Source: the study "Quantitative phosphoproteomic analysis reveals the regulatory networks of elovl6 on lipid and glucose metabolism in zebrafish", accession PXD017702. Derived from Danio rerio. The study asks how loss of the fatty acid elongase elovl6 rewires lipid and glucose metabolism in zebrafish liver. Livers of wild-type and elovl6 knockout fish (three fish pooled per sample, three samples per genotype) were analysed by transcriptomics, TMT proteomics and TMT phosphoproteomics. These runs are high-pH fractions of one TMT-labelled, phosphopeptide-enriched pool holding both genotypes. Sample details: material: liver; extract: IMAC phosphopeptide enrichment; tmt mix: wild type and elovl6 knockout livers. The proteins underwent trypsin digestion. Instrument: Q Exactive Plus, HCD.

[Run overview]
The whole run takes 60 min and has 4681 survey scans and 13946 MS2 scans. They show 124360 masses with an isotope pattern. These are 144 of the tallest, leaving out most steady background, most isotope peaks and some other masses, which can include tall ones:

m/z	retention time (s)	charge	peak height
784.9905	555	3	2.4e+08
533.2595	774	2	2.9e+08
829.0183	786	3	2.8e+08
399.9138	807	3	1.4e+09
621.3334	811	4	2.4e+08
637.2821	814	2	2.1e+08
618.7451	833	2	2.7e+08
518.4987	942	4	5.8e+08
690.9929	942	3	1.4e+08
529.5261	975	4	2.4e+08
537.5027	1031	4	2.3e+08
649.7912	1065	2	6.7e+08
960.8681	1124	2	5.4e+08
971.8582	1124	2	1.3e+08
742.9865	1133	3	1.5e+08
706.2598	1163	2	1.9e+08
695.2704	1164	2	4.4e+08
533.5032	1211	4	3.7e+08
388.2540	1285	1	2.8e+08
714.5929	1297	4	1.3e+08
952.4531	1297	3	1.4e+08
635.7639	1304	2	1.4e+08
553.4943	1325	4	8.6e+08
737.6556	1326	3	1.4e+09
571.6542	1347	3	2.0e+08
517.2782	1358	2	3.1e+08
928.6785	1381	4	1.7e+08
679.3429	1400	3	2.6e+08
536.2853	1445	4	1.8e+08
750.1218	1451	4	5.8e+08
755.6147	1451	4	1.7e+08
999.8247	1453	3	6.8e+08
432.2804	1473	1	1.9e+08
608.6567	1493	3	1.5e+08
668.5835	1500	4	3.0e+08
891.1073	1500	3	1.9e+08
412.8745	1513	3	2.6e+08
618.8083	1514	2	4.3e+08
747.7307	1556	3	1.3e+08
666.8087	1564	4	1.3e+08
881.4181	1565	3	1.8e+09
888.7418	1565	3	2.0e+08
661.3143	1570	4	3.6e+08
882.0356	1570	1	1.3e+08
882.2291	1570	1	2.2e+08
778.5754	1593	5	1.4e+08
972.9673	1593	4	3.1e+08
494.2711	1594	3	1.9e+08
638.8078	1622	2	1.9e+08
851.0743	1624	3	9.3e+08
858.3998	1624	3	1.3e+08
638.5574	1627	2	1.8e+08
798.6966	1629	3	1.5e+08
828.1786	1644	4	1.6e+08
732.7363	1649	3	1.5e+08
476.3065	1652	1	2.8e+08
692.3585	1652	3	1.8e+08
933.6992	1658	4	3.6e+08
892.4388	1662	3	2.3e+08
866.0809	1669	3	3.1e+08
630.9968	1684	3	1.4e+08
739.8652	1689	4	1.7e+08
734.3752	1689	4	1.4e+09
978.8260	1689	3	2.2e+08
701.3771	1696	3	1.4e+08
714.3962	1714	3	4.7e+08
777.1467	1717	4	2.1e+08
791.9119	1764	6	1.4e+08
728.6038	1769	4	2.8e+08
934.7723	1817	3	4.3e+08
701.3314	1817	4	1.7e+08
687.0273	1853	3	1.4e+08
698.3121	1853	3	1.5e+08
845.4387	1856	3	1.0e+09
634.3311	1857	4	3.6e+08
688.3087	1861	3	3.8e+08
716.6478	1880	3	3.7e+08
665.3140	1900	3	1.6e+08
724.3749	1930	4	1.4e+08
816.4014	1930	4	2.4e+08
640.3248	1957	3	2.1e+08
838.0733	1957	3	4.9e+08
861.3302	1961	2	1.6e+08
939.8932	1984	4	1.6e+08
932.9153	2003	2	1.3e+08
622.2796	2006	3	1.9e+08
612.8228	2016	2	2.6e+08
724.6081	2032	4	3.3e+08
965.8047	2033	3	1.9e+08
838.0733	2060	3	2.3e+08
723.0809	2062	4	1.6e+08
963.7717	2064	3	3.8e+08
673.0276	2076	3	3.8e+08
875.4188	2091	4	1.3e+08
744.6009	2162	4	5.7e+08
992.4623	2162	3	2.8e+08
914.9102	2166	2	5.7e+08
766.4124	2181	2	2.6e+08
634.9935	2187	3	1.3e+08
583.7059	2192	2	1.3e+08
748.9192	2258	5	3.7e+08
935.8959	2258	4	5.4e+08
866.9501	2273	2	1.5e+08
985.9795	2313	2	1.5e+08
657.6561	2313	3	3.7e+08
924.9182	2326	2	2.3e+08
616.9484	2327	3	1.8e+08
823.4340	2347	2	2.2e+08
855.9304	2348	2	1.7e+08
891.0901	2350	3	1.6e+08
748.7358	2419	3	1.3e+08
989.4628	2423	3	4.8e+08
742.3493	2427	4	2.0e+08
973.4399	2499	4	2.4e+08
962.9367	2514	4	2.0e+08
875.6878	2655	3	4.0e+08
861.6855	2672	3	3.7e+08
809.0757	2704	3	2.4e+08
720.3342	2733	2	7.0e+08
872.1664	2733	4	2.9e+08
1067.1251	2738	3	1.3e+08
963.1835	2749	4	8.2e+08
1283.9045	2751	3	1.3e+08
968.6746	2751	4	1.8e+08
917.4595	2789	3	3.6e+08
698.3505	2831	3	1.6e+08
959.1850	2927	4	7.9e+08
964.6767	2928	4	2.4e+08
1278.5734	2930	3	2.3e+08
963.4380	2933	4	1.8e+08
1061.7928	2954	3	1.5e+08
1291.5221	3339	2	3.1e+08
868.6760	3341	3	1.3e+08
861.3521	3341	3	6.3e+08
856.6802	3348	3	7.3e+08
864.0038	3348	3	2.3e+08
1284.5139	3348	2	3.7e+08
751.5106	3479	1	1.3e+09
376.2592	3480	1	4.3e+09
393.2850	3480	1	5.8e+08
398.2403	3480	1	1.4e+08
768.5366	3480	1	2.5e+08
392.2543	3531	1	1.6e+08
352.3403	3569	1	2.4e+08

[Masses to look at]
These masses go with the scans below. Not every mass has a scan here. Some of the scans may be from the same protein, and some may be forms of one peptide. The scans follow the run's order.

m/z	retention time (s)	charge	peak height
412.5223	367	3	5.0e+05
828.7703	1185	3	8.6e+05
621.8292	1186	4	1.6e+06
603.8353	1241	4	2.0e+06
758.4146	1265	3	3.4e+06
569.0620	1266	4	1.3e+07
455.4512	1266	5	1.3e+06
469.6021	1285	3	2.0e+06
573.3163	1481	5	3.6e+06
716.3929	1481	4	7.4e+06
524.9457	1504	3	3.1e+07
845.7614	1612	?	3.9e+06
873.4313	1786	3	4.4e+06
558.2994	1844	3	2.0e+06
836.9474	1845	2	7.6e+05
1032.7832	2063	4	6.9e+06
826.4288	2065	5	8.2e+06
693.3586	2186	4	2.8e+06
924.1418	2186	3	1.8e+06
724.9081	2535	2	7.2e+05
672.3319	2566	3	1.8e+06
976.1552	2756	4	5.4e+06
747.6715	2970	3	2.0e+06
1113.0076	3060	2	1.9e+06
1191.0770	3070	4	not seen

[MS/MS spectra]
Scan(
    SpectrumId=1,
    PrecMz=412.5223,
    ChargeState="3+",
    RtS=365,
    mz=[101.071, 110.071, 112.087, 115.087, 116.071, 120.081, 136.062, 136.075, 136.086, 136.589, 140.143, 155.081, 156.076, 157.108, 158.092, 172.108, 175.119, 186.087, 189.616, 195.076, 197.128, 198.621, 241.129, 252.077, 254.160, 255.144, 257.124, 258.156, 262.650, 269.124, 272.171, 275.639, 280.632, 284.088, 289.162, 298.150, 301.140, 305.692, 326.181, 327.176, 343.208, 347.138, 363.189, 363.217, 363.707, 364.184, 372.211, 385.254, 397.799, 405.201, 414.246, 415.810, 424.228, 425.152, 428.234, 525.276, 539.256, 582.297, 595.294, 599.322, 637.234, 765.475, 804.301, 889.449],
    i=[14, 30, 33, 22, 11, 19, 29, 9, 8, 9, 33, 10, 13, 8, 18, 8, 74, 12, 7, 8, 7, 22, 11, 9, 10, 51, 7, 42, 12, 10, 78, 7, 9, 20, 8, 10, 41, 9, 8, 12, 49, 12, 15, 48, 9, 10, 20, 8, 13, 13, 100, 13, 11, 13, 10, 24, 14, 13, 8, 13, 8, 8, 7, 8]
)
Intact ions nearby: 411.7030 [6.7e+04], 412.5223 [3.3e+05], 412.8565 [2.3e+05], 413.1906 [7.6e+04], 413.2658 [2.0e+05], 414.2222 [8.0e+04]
Ions assigned: none
Top candidate: no reliable match

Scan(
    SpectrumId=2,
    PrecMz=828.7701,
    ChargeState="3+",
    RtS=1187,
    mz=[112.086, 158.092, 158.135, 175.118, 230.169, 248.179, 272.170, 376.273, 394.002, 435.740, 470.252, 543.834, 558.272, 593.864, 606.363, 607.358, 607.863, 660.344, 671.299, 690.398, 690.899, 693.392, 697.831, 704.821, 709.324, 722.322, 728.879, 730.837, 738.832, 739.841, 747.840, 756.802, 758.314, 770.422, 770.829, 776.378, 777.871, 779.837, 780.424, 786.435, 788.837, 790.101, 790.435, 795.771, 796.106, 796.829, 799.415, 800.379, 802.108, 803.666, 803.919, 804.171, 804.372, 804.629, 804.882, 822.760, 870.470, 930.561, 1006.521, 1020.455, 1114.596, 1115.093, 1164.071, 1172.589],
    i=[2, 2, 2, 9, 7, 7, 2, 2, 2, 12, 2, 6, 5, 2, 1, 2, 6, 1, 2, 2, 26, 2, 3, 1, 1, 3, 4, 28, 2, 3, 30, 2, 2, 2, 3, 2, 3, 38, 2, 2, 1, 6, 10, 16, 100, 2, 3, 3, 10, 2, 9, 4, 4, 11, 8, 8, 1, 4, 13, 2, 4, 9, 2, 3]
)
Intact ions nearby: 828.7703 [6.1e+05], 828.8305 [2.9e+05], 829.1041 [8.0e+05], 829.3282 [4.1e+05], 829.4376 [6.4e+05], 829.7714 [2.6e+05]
Ions assigned: y1 +K(+229.16) 376.273, y3 +TE 606.363, y4 +S 693.392, y5 +S 780.424, y7 +PE 1006.521, y11^2 777.871, b4 930.561, b5^2 +R 543.834, b6^2 +Q 607.863, y9-H3PO4 1172.589, y11-H3PO4^2 728.879, b8-H3PO4^2 690.899, parent-H3PO4^3 796.106, parent-H2O^3 822.760, immonium R-NH3 112.086, cleaved tag 230.169
Top candidate: (+229.16)-K(+229.16)EVDRQPS(+79.97)PESSTEK(+229.16) (0.99)
Source protein: AT-rich interactive domain-containing protein 1A isoform X1 (arid1aa, A0A8M9PDQ2)

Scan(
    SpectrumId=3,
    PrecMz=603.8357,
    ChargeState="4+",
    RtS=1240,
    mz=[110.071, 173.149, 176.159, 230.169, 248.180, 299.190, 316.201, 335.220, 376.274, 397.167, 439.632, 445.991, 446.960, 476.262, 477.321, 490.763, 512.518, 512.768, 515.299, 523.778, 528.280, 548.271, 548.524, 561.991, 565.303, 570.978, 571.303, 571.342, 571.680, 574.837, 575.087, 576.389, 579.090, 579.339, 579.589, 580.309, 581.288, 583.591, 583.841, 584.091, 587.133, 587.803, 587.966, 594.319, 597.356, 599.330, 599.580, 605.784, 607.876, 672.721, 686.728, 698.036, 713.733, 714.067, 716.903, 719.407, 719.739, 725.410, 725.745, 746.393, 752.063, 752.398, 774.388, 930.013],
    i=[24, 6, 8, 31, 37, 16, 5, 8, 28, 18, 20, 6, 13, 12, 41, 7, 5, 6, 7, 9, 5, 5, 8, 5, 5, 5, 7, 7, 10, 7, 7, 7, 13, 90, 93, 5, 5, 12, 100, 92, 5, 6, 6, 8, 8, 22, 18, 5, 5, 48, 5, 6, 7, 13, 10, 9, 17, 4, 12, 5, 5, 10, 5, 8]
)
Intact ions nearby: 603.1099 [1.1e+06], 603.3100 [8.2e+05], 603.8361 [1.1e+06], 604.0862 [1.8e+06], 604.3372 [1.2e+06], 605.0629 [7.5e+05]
Ions assigned: none
Top candidate: no peptide assigned

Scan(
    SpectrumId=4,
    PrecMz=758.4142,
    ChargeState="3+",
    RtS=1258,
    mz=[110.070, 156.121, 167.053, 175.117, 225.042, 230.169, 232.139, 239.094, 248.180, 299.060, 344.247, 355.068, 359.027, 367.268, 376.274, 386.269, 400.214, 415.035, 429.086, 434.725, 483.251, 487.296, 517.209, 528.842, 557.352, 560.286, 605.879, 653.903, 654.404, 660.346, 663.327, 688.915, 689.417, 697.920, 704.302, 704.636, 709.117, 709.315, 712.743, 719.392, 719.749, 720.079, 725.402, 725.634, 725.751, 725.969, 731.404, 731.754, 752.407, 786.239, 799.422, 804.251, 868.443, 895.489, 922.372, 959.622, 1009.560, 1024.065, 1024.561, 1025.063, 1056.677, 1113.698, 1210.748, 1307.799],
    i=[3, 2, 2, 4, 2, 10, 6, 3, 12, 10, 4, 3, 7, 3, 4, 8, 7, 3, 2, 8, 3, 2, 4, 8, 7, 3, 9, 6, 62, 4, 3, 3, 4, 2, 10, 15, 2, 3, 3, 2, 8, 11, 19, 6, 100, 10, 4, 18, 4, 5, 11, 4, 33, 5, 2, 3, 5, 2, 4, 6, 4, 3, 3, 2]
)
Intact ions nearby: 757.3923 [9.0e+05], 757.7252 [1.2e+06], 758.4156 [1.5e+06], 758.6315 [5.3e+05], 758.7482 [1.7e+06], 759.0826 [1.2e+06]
Ions assigned: y1 +K(+229.16) 376.274, y2^2 +K(+229.16) 367.268, y4 +PE 959.622, y5 +P 1056.677, y5^2 528.842, y6 +G 1113.698, y6^2 557.352, y7 +P 1210.748, y7^2 605.879, y8 +P 1307.799, y8^2 654.404, b1 +(+229.16)-R 386.269, b6 799.422, b6^2 400.214, y9-H3PO4^2 688.915, y14-H3PO4^2 895.489, b7-H3PO4 868.443, b7-H3PO4^2 434.725, b8-H3PO4^2 483.251, b10-H3PO4^2 560.286, parent-H3PO4^3 725.751, parent-H2O^3 752.407, cleaved tag 230.169, y9-H3PO4^2 13C 689.417
Top candidate: (+229.16)-RPSGGDS(+79.97)PPGPPEK(+229.16)K(+229.16) (0.99)
Source protein: E3 ubiquitin protein ligase (rnf40, A0AB32U5A5)

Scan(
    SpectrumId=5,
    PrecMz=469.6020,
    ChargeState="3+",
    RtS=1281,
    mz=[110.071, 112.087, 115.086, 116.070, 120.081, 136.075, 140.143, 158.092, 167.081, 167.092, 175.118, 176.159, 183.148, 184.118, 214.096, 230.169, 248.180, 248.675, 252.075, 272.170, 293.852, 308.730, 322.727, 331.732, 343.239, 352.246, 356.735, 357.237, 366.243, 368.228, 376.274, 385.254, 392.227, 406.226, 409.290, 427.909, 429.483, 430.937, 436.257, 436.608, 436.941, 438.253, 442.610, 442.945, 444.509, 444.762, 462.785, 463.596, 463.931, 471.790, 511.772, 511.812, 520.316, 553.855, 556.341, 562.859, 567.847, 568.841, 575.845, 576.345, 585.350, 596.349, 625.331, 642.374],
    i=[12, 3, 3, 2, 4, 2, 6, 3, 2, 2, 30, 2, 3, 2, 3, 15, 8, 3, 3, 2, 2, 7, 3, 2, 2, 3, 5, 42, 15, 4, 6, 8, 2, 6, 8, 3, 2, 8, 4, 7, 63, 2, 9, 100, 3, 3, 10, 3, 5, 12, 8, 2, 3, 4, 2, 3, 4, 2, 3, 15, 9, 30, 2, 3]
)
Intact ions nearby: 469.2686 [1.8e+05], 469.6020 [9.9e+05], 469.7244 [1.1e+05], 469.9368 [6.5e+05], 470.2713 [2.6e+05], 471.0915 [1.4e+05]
Ions assigned: y1 +R 175.118, y3 +PL 385.254, y5 +PN 596.349, b2^2 +(+229.16)-GK(+229.16) 322.727, b3^2 +S(+79.97) 406.226, b5^2 +PN 511.772, y1-NH3 158.092, y3-NH3 368.228, y7-H3PO4^2 511.812, b3-H3PO4^2 357.237, b5-H3PO4^2 462.785, b7-H3PO4^2 567.847, parent-H3PO4^3 436.941, parent-H2O^3 463.596, immonium R-NH3 112.087, cleaved tag 230.169, parent-H2O^3 13C 463.931
Top candidate: (+229.16)-GK(+229.16)S(+79.97)PNPLR (0.55)
Source protein: Platelet-activating factor acetylhydrolase IB subunit alpha1 (pafah1b3, Q7ZTU4), if the peptide is right

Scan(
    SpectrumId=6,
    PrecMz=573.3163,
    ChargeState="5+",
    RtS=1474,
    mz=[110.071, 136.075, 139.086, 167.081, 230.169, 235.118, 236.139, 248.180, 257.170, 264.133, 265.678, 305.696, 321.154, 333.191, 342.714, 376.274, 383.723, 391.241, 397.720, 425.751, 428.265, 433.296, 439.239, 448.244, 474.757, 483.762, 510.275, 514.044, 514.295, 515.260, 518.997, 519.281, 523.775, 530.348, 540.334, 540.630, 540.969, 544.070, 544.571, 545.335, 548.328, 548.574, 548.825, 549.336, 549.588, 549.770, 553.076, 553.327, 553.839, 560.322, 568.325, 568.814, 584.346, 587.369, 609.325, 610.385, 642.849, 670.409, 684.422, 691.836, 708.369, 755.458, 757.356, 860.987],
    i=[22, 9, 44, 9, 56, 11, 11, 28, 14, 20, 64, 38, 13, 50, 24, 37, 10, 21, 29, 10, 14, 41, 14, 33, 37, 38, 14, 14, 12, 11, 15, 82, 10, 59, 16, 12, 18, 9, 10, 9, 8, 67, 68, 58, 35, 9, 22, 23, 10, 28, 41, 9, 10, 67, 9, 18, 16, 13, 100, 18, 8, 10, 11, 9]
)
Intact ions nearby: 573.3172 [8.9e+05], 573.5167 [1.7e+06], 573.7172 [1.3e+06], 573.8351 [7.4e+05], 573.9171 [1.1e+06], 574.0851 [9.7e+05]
Ions assigned: y1 +K(+229.16) 376.274, y2 +G 433.296, y3 +P 530.348, y3^2 265.678, y4 +G 587.369, y5 +P 684.422, y5^2 342.714, y6^2 +P 391.241, b4 560.322, b6^2 +PH 397.720, b7^2 +T 448.244, b8^2 +A 483.762, b9^2 +A 519.281, b13^2 860.987, y7-H3PO4^2 425.751, b7-H2O^2 439.239, b8-H2O^2 474.757, b9-H2O^2 510.275, int. PH 235.118, immonium H 110.071, cleaved tag 230.169
Top candidate: (+229.16)-AGTTPHTAAPTQK(+229.16)PPS(+79.97)PPGPGK(+229.16) (0.90); alternatively (+229.16)-AGTTPHT(+79.97)AAPTQK(+229.16)PPSPPGPGK(+229.16) (0.05)
The peaks do not settle the modification site.
Source protein: Abl interactor 2b isoform X1 (abi2b, I3ITI8)

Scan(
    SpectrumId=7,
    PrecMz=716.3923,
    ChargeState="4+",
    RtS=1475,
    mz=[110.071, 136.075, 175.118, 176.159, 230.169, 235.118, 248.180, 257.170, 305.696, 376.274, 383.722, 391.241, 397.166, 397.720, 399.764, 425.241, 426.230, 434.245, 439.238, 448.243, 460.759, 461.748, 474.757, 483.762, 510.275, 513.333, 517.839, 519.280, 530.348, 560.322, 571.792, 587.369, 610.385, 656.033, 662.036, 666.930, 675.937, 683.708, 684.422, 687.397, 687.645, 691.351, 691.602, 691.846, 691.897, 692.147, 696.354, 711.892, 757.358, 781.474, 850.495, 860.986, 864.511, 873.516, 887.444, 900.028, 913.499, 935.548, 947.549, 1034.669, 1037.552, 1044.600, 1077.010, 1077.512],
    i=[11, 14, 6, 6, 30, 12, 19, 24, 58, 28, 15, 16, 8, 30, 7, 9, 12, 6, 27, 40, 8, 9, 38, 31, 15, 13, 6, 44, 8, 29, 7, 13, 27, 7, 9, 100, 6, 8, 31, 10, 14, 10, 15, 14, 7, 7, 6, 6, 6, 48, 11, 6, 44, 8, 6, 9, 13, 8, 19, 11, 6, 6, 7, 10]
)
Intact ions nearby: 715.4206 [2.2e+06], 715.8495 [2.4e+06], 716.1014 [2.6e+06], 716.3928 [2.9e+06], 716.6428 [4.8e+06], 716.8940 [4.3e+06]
The same neutral mass as scan 6, in a different charge state and at about the same time. Recurring here: that scan's b8^2, b9^2, b13^2, y1, y3, y4, y5 and y6^2.
Ions assigned: y1 +K(+229.16) 376.274, y3 +PG 530.348, y4 +G 587.369, y5 +P 684.422, y6 +P 781.474, y6^2 391.241, y9^2 +PPS(+79.97) 571.792, y13^2 913.499, b4 560.322, b6^2 +PH 397.720, b7^2 +T 448.243, b8^2 +A 483.762, b9 +A 1037.552, b9^2 519.280, b13^2 860.986, y7-H3PO4 850.495, y8-H3PO4 947.549, y9-H3PO4 1044.600, y13-H3PO4^2 864.511, y14-H3PO4^2 900.028, y15-H3PO4^2 935.548, b7-H2O^2 439.238, b8-H2O^2 474.757, b9-H2O^2 510.275, parent-H3PO4^4 691.897, parent-H2O^4 711.892, int. PH 235.118, immonium H 110.071, cleaved tag 230.169, parent-H3PO4^4 13C 692.147
Top candidate: (+229.16)-AGTTPHTAAPTQK(+229.16)PPS(+79.97)PPGPGK(+229.16) (0.99)
Source protein: Abl interactor 2b isoform X1 (abi2b, I3ITI8)

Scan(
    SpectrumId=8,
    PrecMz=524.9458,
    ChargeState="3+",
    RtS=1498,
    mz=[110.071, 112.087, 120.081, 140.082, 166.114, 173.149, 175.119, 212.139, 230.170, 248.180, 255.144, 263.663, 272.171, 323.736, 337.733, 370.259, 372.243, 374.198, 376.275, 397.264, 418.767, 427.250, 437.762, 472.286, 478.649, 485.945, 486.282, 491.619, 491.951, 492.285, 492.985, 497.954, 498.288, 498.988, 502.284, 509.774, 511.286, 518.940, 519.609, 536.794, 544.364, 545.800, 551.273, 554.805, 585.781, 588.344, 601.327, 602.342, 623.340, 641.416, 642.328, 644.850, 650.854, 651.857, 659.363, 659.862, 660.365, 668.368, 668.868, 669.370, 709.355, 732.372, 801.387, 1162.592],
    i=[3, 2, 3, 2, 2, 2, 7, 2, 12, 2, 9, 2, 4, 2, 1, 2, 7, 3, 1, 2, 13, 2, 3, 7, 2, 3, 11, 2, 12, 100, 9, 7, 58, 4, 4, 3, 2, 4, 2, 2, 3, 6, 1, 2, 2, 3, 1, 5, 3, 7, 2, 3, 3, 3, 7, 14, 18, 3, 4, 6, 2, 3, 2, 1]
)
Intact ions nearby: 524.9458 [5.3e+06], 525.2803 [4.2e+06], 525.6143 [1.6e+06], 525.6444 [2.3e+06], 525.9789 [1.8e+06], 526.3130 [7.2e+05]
Ions assigned: y1 +R 175.119, y2 +P 272.171, y4 +SL 472.286, y5 +E 601.327, y6 +M 732.372, b2^2 +(+229.16)-SK(+229.16) 337.733, b5^2 +S(+79.97)ME 551.273, y2-NH3 255.144, y7-H3PO4 801.387, b3-H3PO4^2 372.243, b4-H3PO4^2 437.762, b5-H3PO4^2 502.284, b6-H3PO4^2 545.800, b6-H2O^2 585.781, b7-H3PO4^2 602.342, b7-H2O^2 642.328, parent-H3PO4^3 492.285, parent-H2O^3 518.940, immonium R-NH3 112.087, cleaved tag 230.170
Top candidate: (+229.16)-SK(+229.16)S(+79.97)MESLPR (0.95)
Source protein: LIM domain-containing protein isoform X1 (LOC556668, A0A8M3ANJ7)

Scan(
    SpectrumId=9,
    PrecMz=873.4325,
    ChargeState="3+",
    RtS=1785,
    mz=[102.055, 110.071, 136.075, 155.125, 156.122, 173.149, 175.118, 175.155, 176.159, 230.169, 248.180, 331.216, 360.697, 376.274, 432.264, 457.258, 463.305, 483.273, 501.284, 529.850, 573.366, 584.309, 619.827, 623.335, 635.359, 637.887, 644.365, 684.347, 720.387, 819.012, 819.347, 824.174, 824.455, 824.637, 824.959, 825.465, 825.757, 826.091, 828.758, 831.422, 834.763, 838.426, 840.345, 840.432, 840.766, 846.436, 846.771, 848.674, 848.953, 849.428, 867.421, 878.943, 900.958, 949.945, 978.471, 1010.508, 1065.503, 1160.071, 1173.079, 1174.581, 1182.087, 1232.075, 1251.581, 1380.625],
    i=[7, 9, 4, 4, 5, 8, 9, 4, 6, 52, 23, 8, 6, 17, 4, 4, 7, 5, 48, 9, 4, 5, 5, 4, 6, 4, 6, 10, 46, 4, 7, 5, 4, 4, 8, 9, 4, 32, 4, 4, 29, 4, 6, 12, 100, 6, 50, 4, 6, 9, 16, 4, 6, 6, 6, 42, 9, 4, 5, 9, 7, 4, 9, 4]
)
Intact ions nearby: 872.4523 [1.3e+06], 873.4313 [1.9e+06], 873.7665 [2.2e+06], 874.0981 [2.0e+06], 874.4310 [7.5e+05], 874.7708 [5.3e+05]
Ions assigned: y1 +K(+229.16) 376.274, y2 +S 463.305, y3 +C(+57.02) 623.335, y4 +P 720.387, y4^2 360.697, y5 +E 849.428, y6 +E 978.471, y7 +S 1065.503, y8 +W 1251.581, y9 +E 1380.625, y13^2 1010.508, b1 +(+229.16)-T 331.216, b2 +T 432.264, b6^2 584.309, b7^2 +A 619.827, b8^2 +E 684.347, b12^2 949.945, y5-H2O 831.422, b3-H3PO4 501.284, b8-H3PO4^2 635.359, b12-H3PO4^2 900.958, parent-H3PO4^3 840.766, parent-H2O^3 867.421, immonium E 102.055, cleaved tag 230.169
Top candidate: (+229.16)-TTS(+79.97)PNK(+229.16)AEWSEEPC(+57.02)SK(+229.16) (0.99)
Source protein: Lysine-specific demethylase 8 (kdm8, A0A0R4IGD4)

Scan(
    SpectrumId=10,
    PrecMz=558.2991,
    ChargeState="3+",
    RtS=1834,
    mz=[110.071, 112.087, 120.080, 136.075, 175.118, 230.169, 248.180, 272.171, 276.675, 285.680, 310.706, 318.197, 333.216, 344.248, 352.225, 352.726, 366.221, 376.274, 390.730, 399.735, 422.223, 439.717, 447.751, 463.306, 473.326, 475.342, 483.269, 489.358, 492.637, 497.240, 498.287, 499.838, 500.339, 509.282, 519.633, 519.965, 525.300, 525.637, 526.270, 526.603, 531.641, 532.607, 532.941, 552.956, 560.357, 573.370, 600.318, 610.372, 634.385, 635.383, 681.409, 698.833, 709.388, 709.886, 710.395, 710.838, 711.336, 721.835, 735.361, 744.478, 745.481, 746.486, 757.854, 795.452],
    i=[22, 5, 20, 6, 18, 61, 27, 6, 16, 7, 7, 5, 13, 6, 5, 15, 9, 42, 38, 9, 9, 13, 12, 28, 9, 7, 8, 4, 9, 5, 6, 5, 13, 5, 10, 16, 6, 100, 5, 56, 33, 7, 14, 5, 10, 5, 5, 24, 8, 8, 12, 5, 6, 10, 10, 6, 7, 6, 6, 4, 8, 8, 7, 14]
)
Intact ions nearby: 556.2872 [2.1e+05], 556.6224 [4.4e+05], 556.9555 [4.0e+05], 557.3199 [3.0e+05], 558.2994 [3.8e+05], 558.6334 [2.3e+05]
Ions assigned: y1 +K(+229.16) 376.274, y2 +S 463.306, y3 +F 610.372, y4 +A 681.409, y5 +N 795.452, b5^2 439.717, b3-H3PO4^2 276.675, b4-H3PO4^2 333.216, b5-H3PO4^2 390.730, b6-H3PO4^2 447.751, b7-H3PO4^2 483.269, b9-H3PO4^2 600.318, parent-H3PO4^3 525.637, immonium R-NH3 112.087, immonium F 120.080, cleaved tag 230.169
Top candidate: (+229.16)-RPS(+79.97)IDNAFSK(+229.16) (0.99)
Source protein: Si:dkey-210j14.3 (si:dkey-210j14.3, E7EY17)

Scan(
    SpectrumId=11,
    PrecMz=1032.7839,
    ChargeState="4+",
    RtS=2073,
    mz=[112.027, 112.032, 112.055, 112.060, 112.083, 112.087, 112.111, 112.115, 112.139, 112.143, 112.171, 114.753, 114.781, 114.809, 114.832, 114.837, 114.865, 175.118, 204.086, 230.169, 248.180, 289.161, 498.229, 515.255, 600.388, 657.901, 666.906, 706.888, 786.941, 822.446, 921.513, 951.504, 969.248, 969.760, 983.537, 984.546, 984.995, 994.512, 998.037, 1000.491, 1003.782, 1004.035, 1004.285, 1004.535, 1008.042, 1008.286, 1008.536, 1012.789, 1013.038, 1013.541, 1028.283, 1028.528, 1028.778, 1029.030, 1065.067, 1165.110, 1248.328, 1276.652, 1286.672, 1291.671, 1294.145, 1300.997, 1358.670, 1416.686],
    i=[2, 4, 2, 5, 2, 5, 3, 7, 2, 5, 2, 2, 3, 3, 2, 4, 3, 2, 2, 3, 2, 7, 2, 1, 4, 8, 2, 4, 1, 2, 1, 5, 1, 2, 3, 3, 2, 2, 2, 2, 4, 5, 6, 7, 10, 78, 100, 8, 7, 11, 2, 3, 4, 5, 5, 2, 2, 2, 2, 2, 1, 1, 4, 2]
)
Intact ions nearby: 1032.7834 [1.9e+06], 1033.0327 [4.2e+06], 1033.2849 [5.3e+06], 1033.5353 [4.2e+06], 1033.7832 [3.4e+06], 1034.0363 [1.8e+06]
Ions assigned: y1 +R 175.118, y2 +N 289.161, y4 +PE 515.255, y7 +PPI 822.446, y8 +V 921.513, y11 +PEE 1276.652, y19^2 1065.067, y21^2 +AE 1165.110, y23^2 +EE 1294.145, y24^2 +E 1358.670, b6^2 706.888, b11^2 1000.491, y4-NH3 498.229, b5-H3PO4^2 600.388, b6-H3PO4^2 657.901, b8-H3PO4^2 786.941, parent-H3PO4^4 1008.286, parent-H2O^4 1028.283, parent-NH3^4 1028.528, immonium R-NH3 112.087, cleaved tag 230.169, parent-H3PO4^4 13C 1008.536, parent-NH3^4 13C 1028.778, parent-NH3^4 13C2 1029.030
Top candidate: (+229.16)-EK(+229.16)K(+229.16)GS(+79.97)DEEEAEPQAVSTIRPEEVPPIPENR (0.90)
Source protein: peptidylprolyl isomerase (ppig, Q7ZYY1)

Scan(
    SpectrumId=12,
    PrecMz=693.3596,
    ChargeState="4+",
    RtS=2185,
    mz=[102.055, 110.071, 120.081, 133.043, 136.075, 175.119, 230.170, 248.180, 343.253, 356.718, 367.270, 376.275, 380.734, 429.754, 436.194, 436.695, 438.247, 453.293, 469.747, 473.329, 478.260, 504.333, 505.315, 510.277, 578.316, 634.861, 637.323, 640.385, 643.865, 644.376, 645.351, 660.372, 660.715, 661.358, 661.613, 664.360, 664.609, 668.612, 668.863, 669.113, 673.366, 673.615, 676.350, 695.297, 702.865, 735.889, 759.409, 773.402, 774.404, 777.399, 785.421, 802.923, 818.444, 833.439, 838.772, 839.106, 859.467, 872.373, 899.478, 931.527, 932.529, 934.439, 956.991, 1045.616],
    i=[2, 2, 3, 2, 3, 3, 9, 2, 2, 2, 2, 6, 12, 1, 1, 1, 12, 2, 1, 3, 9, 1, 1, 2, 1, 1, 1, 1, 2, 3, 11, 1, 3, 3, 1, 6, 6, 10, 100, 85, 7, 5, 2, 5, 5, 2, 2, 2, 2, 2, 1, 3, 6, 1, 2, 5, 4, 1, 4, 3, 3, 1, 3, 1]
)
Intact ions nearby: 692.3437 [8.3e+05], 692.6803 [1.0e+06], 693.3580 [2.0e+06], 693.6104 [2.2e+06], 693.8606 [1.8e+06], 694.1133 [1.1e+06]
Ions assigned: y1 +R 175.119, y4^2 +NK(+229.16)N 380.734, y5^2 +D 438.247, y9^2 645.351, y10^2 +N(+0.98) 702.865, y11^2 +L 759.409, b1 +(+229.16)-L 343.253, b6^2 429.754, b5-H2O^2 356.718, b7-H2O^2 478.260, b9-H3PO4^2 578.316, b10-H3PO4^2 634.861, b12-H3PO4^2 735.889, b13-H3PO4^2 785.421, b15-H3PO4^2 899.478, b16-H3PO4^2 956.991, parent-H3PO4^4 668.863, cleaved tag 230.170, parent-H3PO4^4 13C 669.113
Top candidate: (+229.16)-LSGSRQDLS(+79.97)LN(+0.98)SVLDDNK(+229.16)NR (0.85)
Source protein: Kinesin-like protein KIF13B isoform X1 (kif13ba, A0A8M2BH26)

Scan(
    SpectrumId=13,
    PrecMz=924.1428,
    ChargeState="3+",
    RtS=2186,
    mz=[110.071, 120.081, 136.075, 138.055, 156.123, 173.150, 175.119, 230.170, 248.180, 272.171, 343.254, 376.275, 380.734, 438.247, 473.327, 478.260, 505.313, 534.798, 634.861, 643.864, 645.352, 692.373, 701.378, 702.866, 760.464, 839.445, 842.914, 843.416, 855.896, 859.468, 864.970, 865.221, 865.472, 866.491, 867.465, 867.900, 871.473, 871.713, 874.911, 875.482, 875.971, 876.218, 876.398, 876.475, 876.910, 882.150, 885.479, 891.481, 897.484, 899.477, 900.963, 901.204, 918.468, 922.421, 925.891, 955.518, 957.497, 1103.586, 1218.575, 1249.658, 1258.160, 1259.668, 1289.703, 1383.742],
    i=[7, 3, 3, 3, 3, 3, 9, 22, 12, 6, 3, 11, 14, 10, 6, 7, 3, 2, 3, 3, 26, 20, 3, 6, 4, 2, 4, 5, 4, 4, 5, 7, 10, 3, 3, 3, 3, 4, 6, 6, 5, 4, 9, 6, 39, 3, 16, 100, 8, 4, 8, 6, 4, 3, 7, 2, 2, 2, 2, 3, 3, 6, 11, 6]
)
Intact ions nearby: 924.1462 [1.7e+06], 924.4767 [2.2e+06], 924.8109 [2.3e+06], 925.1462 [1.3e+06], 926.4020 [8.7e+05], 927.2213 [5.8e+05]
The same neutral mass as scan 12, at another charge and at about the same time. The peaks in common include scan 12's b1, y1, y4^2, y5^2, y9^2 and y10^2.
Ions assigned: y1 +R 175.119, y4 +NK(+229.16)N 760.464, y4^2 380.734, y5 +D 875.482, y5^2 438.247, y9 1289.703, y9^2 645.352, y10^2 +N(+0.98) 702.866, y12^2 +S(+79.97)L 842.914, b1 +(+229.16)-L 343.254, b7-H2O 955.518, b7-H2O^2 478.260, b8-H2O^2 534.798, b10-H3PO4^2 634.861, b11-H3PO4 1383.742, b11-H3PO4^2 692.373, b15-H3PO4^2 899.477, b19-H3PO4^2 1249.658, parent-H3PO4^3 891.481, parent-NH3^3 918.468, int. DNK(+229.16)N 701.378, cleaved tag 230.170, y12^2 13C 843.416
Top candidate: (+229.16)-LSGSRQDLS(+79.97)LN(+0.98)SVLDDNK(+229.16)NR (0.80)
Source protein: Kinesin-like protein KIF13B isoform X1 (kif13ba, A0A8M2BH26), if the peptide is right

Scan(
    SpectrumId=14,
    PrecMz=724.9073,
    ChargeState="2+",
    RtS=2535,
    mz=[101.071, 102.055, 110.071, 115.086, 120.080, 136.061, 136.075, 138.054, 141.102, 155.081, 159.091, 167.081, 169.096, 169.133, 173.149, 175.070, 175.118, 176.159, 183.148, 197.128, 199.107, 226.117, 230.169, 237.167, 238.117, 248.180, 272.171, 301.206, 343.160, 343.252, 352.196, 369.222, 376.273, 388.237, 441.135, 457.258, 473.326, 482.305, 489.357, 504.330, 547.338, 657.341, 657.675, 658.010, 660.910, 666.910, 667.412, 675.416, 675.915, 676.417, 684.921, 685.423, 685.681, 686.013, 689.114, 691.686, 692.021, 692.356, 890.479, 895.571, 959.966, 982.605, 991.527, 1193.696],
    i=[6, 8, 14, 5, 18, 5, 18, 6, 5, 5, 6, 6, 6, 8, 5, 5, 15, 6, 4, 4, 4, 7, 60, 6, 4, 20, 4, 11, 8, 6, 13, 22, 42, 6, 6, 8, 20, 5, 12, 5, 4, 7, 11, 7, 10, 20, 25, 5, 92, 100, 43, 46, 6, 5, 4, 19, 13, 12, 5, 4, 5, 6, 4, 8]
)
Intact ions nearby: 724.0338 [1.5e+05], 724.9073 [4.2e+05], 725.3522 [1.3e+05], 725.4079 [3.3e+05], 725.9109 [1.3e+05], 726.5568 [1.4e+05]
Ions assigned: y1 +R 175.118, y2 +P 272.171, y3 +P 369.222, y4 +L 482.305, b1 +(+229.16)-A 301.206, b2 +S 388.237, y3-NH3 352.196, b3-H3PO4 457.258, b8-H3PO4 982.605, parent-H3PO4^2 675.915, int. SS(+79.97)VS 441.135, cleaved tag 230.169, parent-H3PO4^2 13C 676.417
Top candidate: (+229.16)-ASS(+79.97)VSLILPPR (0.65); alternatively (+229.16)-ASSVS(+79.97)LILPPR (0.30)
The peaks do not settle the modification site.
Source protein: SUN domain-containing protein 2 (sun2, E7F184)

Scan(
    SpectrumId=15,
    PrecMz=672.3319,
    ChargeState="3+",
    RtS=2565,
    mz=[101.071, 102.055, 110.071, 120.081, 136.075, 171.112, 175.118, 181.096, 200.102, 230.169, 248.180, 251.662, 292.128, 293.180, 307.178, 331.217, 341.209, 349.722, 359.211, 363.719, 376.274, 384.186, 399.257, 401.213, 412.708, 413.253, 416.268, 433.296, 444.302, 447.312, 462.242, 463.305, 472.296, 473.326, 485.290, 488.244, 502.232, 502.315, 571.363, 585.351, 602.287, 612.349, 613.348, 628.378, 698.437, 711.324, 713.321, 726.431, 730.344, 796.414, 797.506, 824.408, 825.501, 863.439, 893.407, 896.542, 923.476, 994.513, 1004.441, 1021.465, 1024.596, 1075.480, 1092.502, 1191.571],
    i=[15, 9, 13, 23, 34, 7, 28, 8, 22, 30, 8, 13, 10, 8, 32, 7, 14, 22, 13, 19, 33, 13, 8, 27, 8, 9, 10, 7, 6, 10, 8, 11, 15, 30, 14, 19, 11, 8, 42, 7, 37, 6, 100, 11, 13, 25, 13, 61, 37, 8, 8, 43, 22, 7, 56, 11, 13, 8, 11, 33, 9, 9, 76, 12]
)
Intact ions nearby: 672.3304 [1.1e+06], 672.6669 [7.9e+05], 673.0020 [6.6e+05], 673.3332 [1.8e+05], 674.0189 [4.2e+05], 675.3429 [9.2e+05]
Ions assigned: y1 +R 175.118, y3 +PE 401.213, y4 +S 488.244, y5 +N 602.287, y6 +Q 730.344, y7 +Y 893.407, y8 +Q 1021.465, y9 +A 1092.502, y10 +V 1191.571, b2 +(+229.16)-SV 416.268, b4 +S(+79.97)Q 711.324, b5 +L 824.408, b6 +V 923.476, b7 +A 994.513, y3-NH3 384.186, y6-NH3 713.321, y8-NH3 1004.441, y8-H2O^2 502.232, y9-NH3 1075.480, b3-H3PO4 485.290, b4-H3PO4 613.348, b5-H3PO4 726.431, b6-H3PO4 825.501, b7-H3PO4 896.542, b8-H3PO4 1024.596, a5 796.414, int. VA 171.112, int. AQ 200.102, int. QY 292.128, immonium Q 101.071, immonium E 102.055, immonium Y 136.075, cleaved tag 230.169
Top candidate: (+229.16)-SVS(+79.97)QLVAQYQNSPER (0.95)
Source protein: LIM domain-containing protein isoform X1 (LOC556668, A0A8M3ANJ7)

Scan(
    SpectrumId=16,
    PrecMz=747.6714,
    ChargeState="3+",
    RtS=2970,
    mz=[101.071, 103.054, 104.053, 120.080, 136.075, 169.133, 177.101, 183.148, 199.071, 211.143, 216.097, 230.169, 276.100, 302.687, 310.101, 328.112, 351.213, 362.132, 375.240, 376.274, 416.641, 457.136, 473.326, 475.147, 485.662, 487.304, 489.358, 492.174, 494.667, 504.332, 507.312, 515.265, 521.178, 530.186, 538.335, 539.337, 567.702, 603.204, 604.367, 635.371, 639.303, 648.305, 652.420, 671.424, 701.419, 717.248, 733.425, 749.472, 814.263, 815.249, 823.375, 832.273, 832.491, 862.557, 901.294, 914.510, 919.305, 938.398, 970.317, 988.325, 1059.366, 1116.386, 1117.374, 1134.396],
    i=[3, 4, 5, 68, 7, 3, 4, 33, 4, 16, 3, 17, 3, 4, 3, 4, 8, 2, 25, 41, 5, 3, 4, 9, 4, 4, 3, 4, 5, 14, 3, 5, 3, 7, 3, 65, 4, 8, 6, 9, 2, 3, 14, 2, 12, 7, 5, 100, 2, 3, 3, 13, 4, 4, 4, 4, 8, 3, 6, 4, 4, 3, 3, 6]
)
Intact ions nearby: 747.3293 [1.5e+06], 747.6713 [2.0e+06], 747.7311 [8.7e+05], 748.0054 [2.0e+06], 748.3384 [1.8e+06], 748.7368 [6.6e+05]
Ions assigned: y1 +K(+229.16) 376.274, y2 +Y 539.337, y3 +I 652.420, y4 +P 749.472, y4^2 375.240, y5 +L 862.557, b2-H3PO4 199.071, b3-H3PO4 328.112, b4-H3PO4 475.147, b5-H3PO4 603.204, b6-H3PO4 717.248, b7-H3PO4 832.273, b8-H3PO4 919.305, b11-H3PO4 1134.396, int. LP-CO 183.148, int. LP 211.143, int. SAG 216.097, int. M(+15.99)Q 276.100, int. SEM(+15.99)Q 492.174, immonium Q 101.071, immonium M 104.053, immonium F 120.080, immonium Y 136.075, cleaved tag 230.169
Top candidate: (+42.01)-S(+79.97)SEM(+15.99)QNDSSAGFLPIYK(+229.16) (0.70); alternatively (+42.01)-SS(+79.97)EM(+15.99)QNDSSAGFLPIYK(+229.16) (0.30)
The peaks do not settle the modification site.
Source protein: Cystathionine gamma-lyase (cth, F1QPF7)

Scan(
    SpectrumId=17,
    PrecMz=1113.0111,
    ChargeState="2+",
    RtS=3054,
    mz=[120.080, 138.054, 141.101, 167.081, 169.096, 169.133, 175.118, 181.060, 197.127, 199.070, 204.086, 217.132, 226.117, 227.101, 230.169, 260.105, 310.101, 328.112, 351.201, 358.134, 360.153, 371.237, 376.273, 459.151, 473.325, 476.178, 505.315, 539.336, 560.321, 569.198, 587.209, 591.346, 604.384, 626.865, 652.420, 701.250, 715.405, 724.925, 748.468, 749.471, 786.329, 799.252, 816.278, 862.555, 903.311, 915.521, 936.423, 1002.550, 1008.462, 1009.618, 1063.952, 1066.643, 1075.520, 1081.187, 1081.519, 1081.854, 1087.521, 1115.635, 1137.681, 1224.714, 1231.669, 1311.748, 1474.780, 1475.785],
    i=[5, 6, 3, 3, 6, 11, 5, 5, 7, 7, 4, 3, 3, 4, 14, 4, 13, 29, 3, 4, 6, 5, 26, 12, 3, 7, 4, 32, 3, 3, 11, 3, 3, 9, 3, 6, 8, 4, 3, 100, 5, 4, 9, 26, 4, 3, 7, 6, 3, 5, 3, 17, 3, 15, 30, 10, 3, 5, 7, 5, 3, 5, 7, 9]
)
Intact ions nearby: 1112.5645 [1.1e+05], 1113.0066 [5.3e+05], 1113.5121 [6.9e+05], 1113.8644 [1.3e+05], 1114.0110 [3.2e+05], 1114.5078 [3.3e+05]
Ions assigned: y1 +K(+229.16) 376.273, y2 +Y 539.336, y3 +I 652.420, y4 +P 749.471, y5 +L 862.555, y6 +F 1009.618, y7 +G 1066.643, y8 +A 1137.681, y9 +S 1224.714, y10 +S 1311.748, b2-H3PO4 199.070, b3-H3PO4 328.112, b4-H3PO4 459.151, b5-H3PO4 587.209, b6-H3PO4 701.250, b7-H3PO4 816.278, b8-H3PO4 903.311, int. MQ 260.105, int. QND 358.134, immonium F 120.080, cleaved tag 230.169
Top candidate: (+42.01)-SS(+79.97)EMQNDSSAGFLPIYK(+229.16) (0.65); alternatively (+42.01)-S(+79.97)SEMQNDSSAGFLPIYK(+229.16) (0.35)
The peaks do not settle the modification site.
Source protein: Cystathionine gamma-lyase (cth, F1QPF7)

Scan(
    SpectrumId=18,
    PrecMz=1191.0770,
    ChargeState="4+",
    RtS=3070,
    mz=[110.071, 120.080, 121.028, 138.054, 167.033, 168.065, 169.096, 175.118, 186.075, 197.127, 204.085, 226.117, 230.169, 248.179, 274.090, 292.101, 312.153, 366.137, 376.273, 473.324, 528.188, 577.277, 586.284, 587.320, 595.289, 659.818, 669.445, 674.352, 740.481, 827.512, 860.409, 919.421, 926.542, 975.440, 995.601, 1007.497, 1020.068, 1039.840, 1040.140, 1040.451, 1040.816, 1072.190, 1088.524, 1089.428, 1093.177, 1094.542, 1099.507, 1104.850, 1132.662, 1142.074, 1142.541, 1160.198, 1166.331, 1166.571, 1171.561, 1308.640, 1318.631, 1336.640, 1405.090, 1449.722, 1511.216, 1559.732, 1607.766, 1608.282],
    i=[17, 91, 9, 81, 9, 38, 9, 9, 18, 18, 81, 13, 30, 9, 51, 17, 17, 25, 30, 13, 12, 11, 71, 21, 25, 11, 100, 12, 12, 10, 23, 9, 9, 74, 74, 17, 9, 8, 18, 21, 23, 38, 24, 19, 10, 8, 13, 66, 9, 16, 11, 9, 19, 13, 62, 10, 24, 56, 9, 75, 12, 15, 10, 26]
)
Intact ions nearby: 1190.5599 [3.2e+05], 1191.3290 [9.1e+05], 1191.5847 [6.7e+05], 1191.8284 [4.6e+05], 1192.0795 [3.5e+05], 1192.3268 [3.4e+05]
Ions assigned: y1 +K(+229.16) 376.273, y4 +PPV 669.445, y5 +A 740.481, y6 +S 827.512, y8 +PA 995.601, y9 +H 1132.662, y27^3 1040.140, y29^3 +PP 1104.850, y30^3 +I 1142.541, b3 +(+229.16)-DLE 587.320, b4 +S 674.352, b6 +GE 860.409, b7 +D 975.440, b8 +L 1088.524, b10 +TF 1336.640, b11 +I 1449.722, y29-H3PO4^2 1607.766, b9-H2O 1171.561, b10-H2O 1318.631, a10 1308.640, parent-H3PO4^4 1166.571, int. PA 169.096, int. PV 197.127, immonium H 110.071, immonium F 120.080, cleaved tag 230.169
Top candidate: (+229.16)-DLESGEDLTFIPPPPEFANSDTEDESSVLS(+79.97)THPASAPPVK(+229.16) (0.25); alternatively (+229.16)-DLESGEDLTFIPPPPEFANSDTEDESS(+79.97)VLSTHPASAPPVK(+229.16) (0.20); alternatively (+229.16)-DLESGEDLTFIPPPPEFANSDTEDES(+79.97)SVLSTHPASAPPVK(+229.16) (0.15); alternatively (+229.16)-DLESGEDLTFIPPPPEFANS(+79.97)DTEDESSVLSTHPASAPPVK(+229.16) (0.15)
The peaks do not settle the modification site.
Source protein: Uncharacterized protein (LOC100330243, A0AC58IFG1), if the peptide is right

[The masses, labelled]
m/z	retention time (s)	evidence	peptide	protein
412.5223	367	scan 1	no label	-
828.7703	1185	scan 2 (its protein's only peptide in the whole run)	(+229.16)-K(+229.16)EVDRQPS(+79.97)PESSTEK(+229.16)	arid1aa (rests on one peptide)
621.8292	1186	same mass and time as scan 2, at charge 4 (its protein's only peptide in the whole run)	(+229.16)-K(+229.16)EVDRQPS(+79.97)PESSTEK(+229.16)	arid1aa (rests on one peptide)
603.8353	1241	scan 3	no label	-
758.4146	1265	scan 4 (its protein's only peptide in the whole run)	(+229.16)-RPSGGDS(+79.97)PPGPPEK(+229.16)K(+229.16)	rnf40 (rests on one peptide)
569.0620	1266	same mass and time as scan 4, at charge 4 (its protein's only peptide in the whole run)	(+229.16)-RPSGGDS(+79.97)PPGPPEK(+229.16)K(+229.16)	rnf40 (rests on one peptide)
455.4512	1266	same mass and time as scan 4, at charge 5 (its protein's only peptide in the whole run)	(+229.16)-RPSGGDS(+79.97)PPGPPEK(+229.16)K(+229.16)	rnf40 (rests on one peptide)
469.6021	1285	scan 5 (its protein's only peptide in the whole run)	(+229.16)-GK(+229.16)S(+79.97)PNPLR (uncertain)	pafah1b3, if the peptide is right (rests on one peptide)
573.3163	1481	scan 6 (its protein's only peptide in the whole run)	(+229.16)-AGTTPHTAAPTQK(+229.16)PPS(+79.97)PPGPGK(+229.16) (site uncertain)	abi2b (rests on one peptide)
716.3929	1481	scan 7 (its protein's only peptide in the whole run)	(+229.16)-AGTTPHTAAPTQK(+229.16)PPS(+79.97)PPGPGK(+229.16)	abi2b (rests on one peptide)
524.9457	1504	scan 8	(+229.16)-SK(+229.16)S(+79.97)MESLPR	LIM domain-containing protein isoform X1 (A0A8M3ANJ7)
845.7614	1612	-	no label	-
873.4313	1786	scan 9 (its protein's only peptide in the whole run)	(+229.16)-TTS(+79.97)PNK(+229.16)AEWSEEPC(+57.02)SK(+229.16)	kdm8 (rests on one peptide)
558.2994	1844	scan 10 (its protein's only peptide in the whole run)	(+229.16)-RPS(+79.97)IDNAFSK(+229.16)	si:dkey-210j14.3 (rests on one peptide)
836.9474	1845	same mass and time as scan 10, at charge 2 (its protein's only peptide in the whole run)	(+229.16)-RPS(+79.97)IDNAFSK(+229.16)	si:dkey-210j14.3 (rests on one peptide)
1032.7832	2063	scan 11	(+229.16)-EK(+229.16)K(+229.16)GS(+79.97)DEEEAEPQAVSTIRPEEVPPIPENR	ppig
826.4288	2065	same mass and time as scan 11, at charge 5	(+229.16)-EK(+229.16)K(+229.16)GS(+79.97)DEEEAEPQAVSTIRPEEVPPIPENR	ppig
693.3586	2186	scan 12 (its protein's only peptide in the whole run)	(+229.16)-LSGSRQDLS(+79.97)LN(+0.98)SVLDDNK(+229.16)NR	kif13ba (rests on one peptide)
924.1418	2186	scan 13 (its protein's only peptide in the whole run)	(+229.16)-LSGSRQDLS(+79.97)LN(+0.98)SVLDDNK(+229.16)NR (uncertain)	kif13ba, if the peptide is right (rests on one peptide)
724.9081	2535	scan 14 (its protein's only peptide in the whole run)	(+229.16)-ASS(+79.97)VSLILPPR (site uncertain)	sun2 (rests on one peptide)
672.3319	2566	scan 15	(+229.16)-SVS(+79.97)QLVAQYQNSPER	LIM domain-containing protein isoform X1 (A0A8M3ANJ7)
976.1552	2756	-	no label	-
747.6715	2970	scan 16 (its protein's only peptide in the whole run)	(+42.01)-S(+79.97)SEM(+15.99)QNDSSAGFLPIYK(+229.16) (site uncertain)	cth (rests on one peptide)
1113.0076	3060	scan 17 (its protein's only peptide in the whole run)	(+42.01)-SS(+79.97)EMQNDSSAGFLPIYK(+229.16) (site uncertain)	cth (rests on one peptide)
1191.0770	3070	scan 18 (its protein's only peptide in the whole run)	(+229.16)-DLESGEDLTFIPPPPEFANSDTEDESSVLS(+79.97)THPASAPPVK(+229.16) (only a guess)	Uncharacterized protein (A0AC58IFG1), if the peptide is right (rests on one peptide)

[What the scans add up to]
- Scans 8 and 15: 2 peptides of LIM domain-containing protein isoform X1 (LOC556668, A0A8M3ANJ7). These scans cover residues 46-60 and 111-119 of its 1635 residues.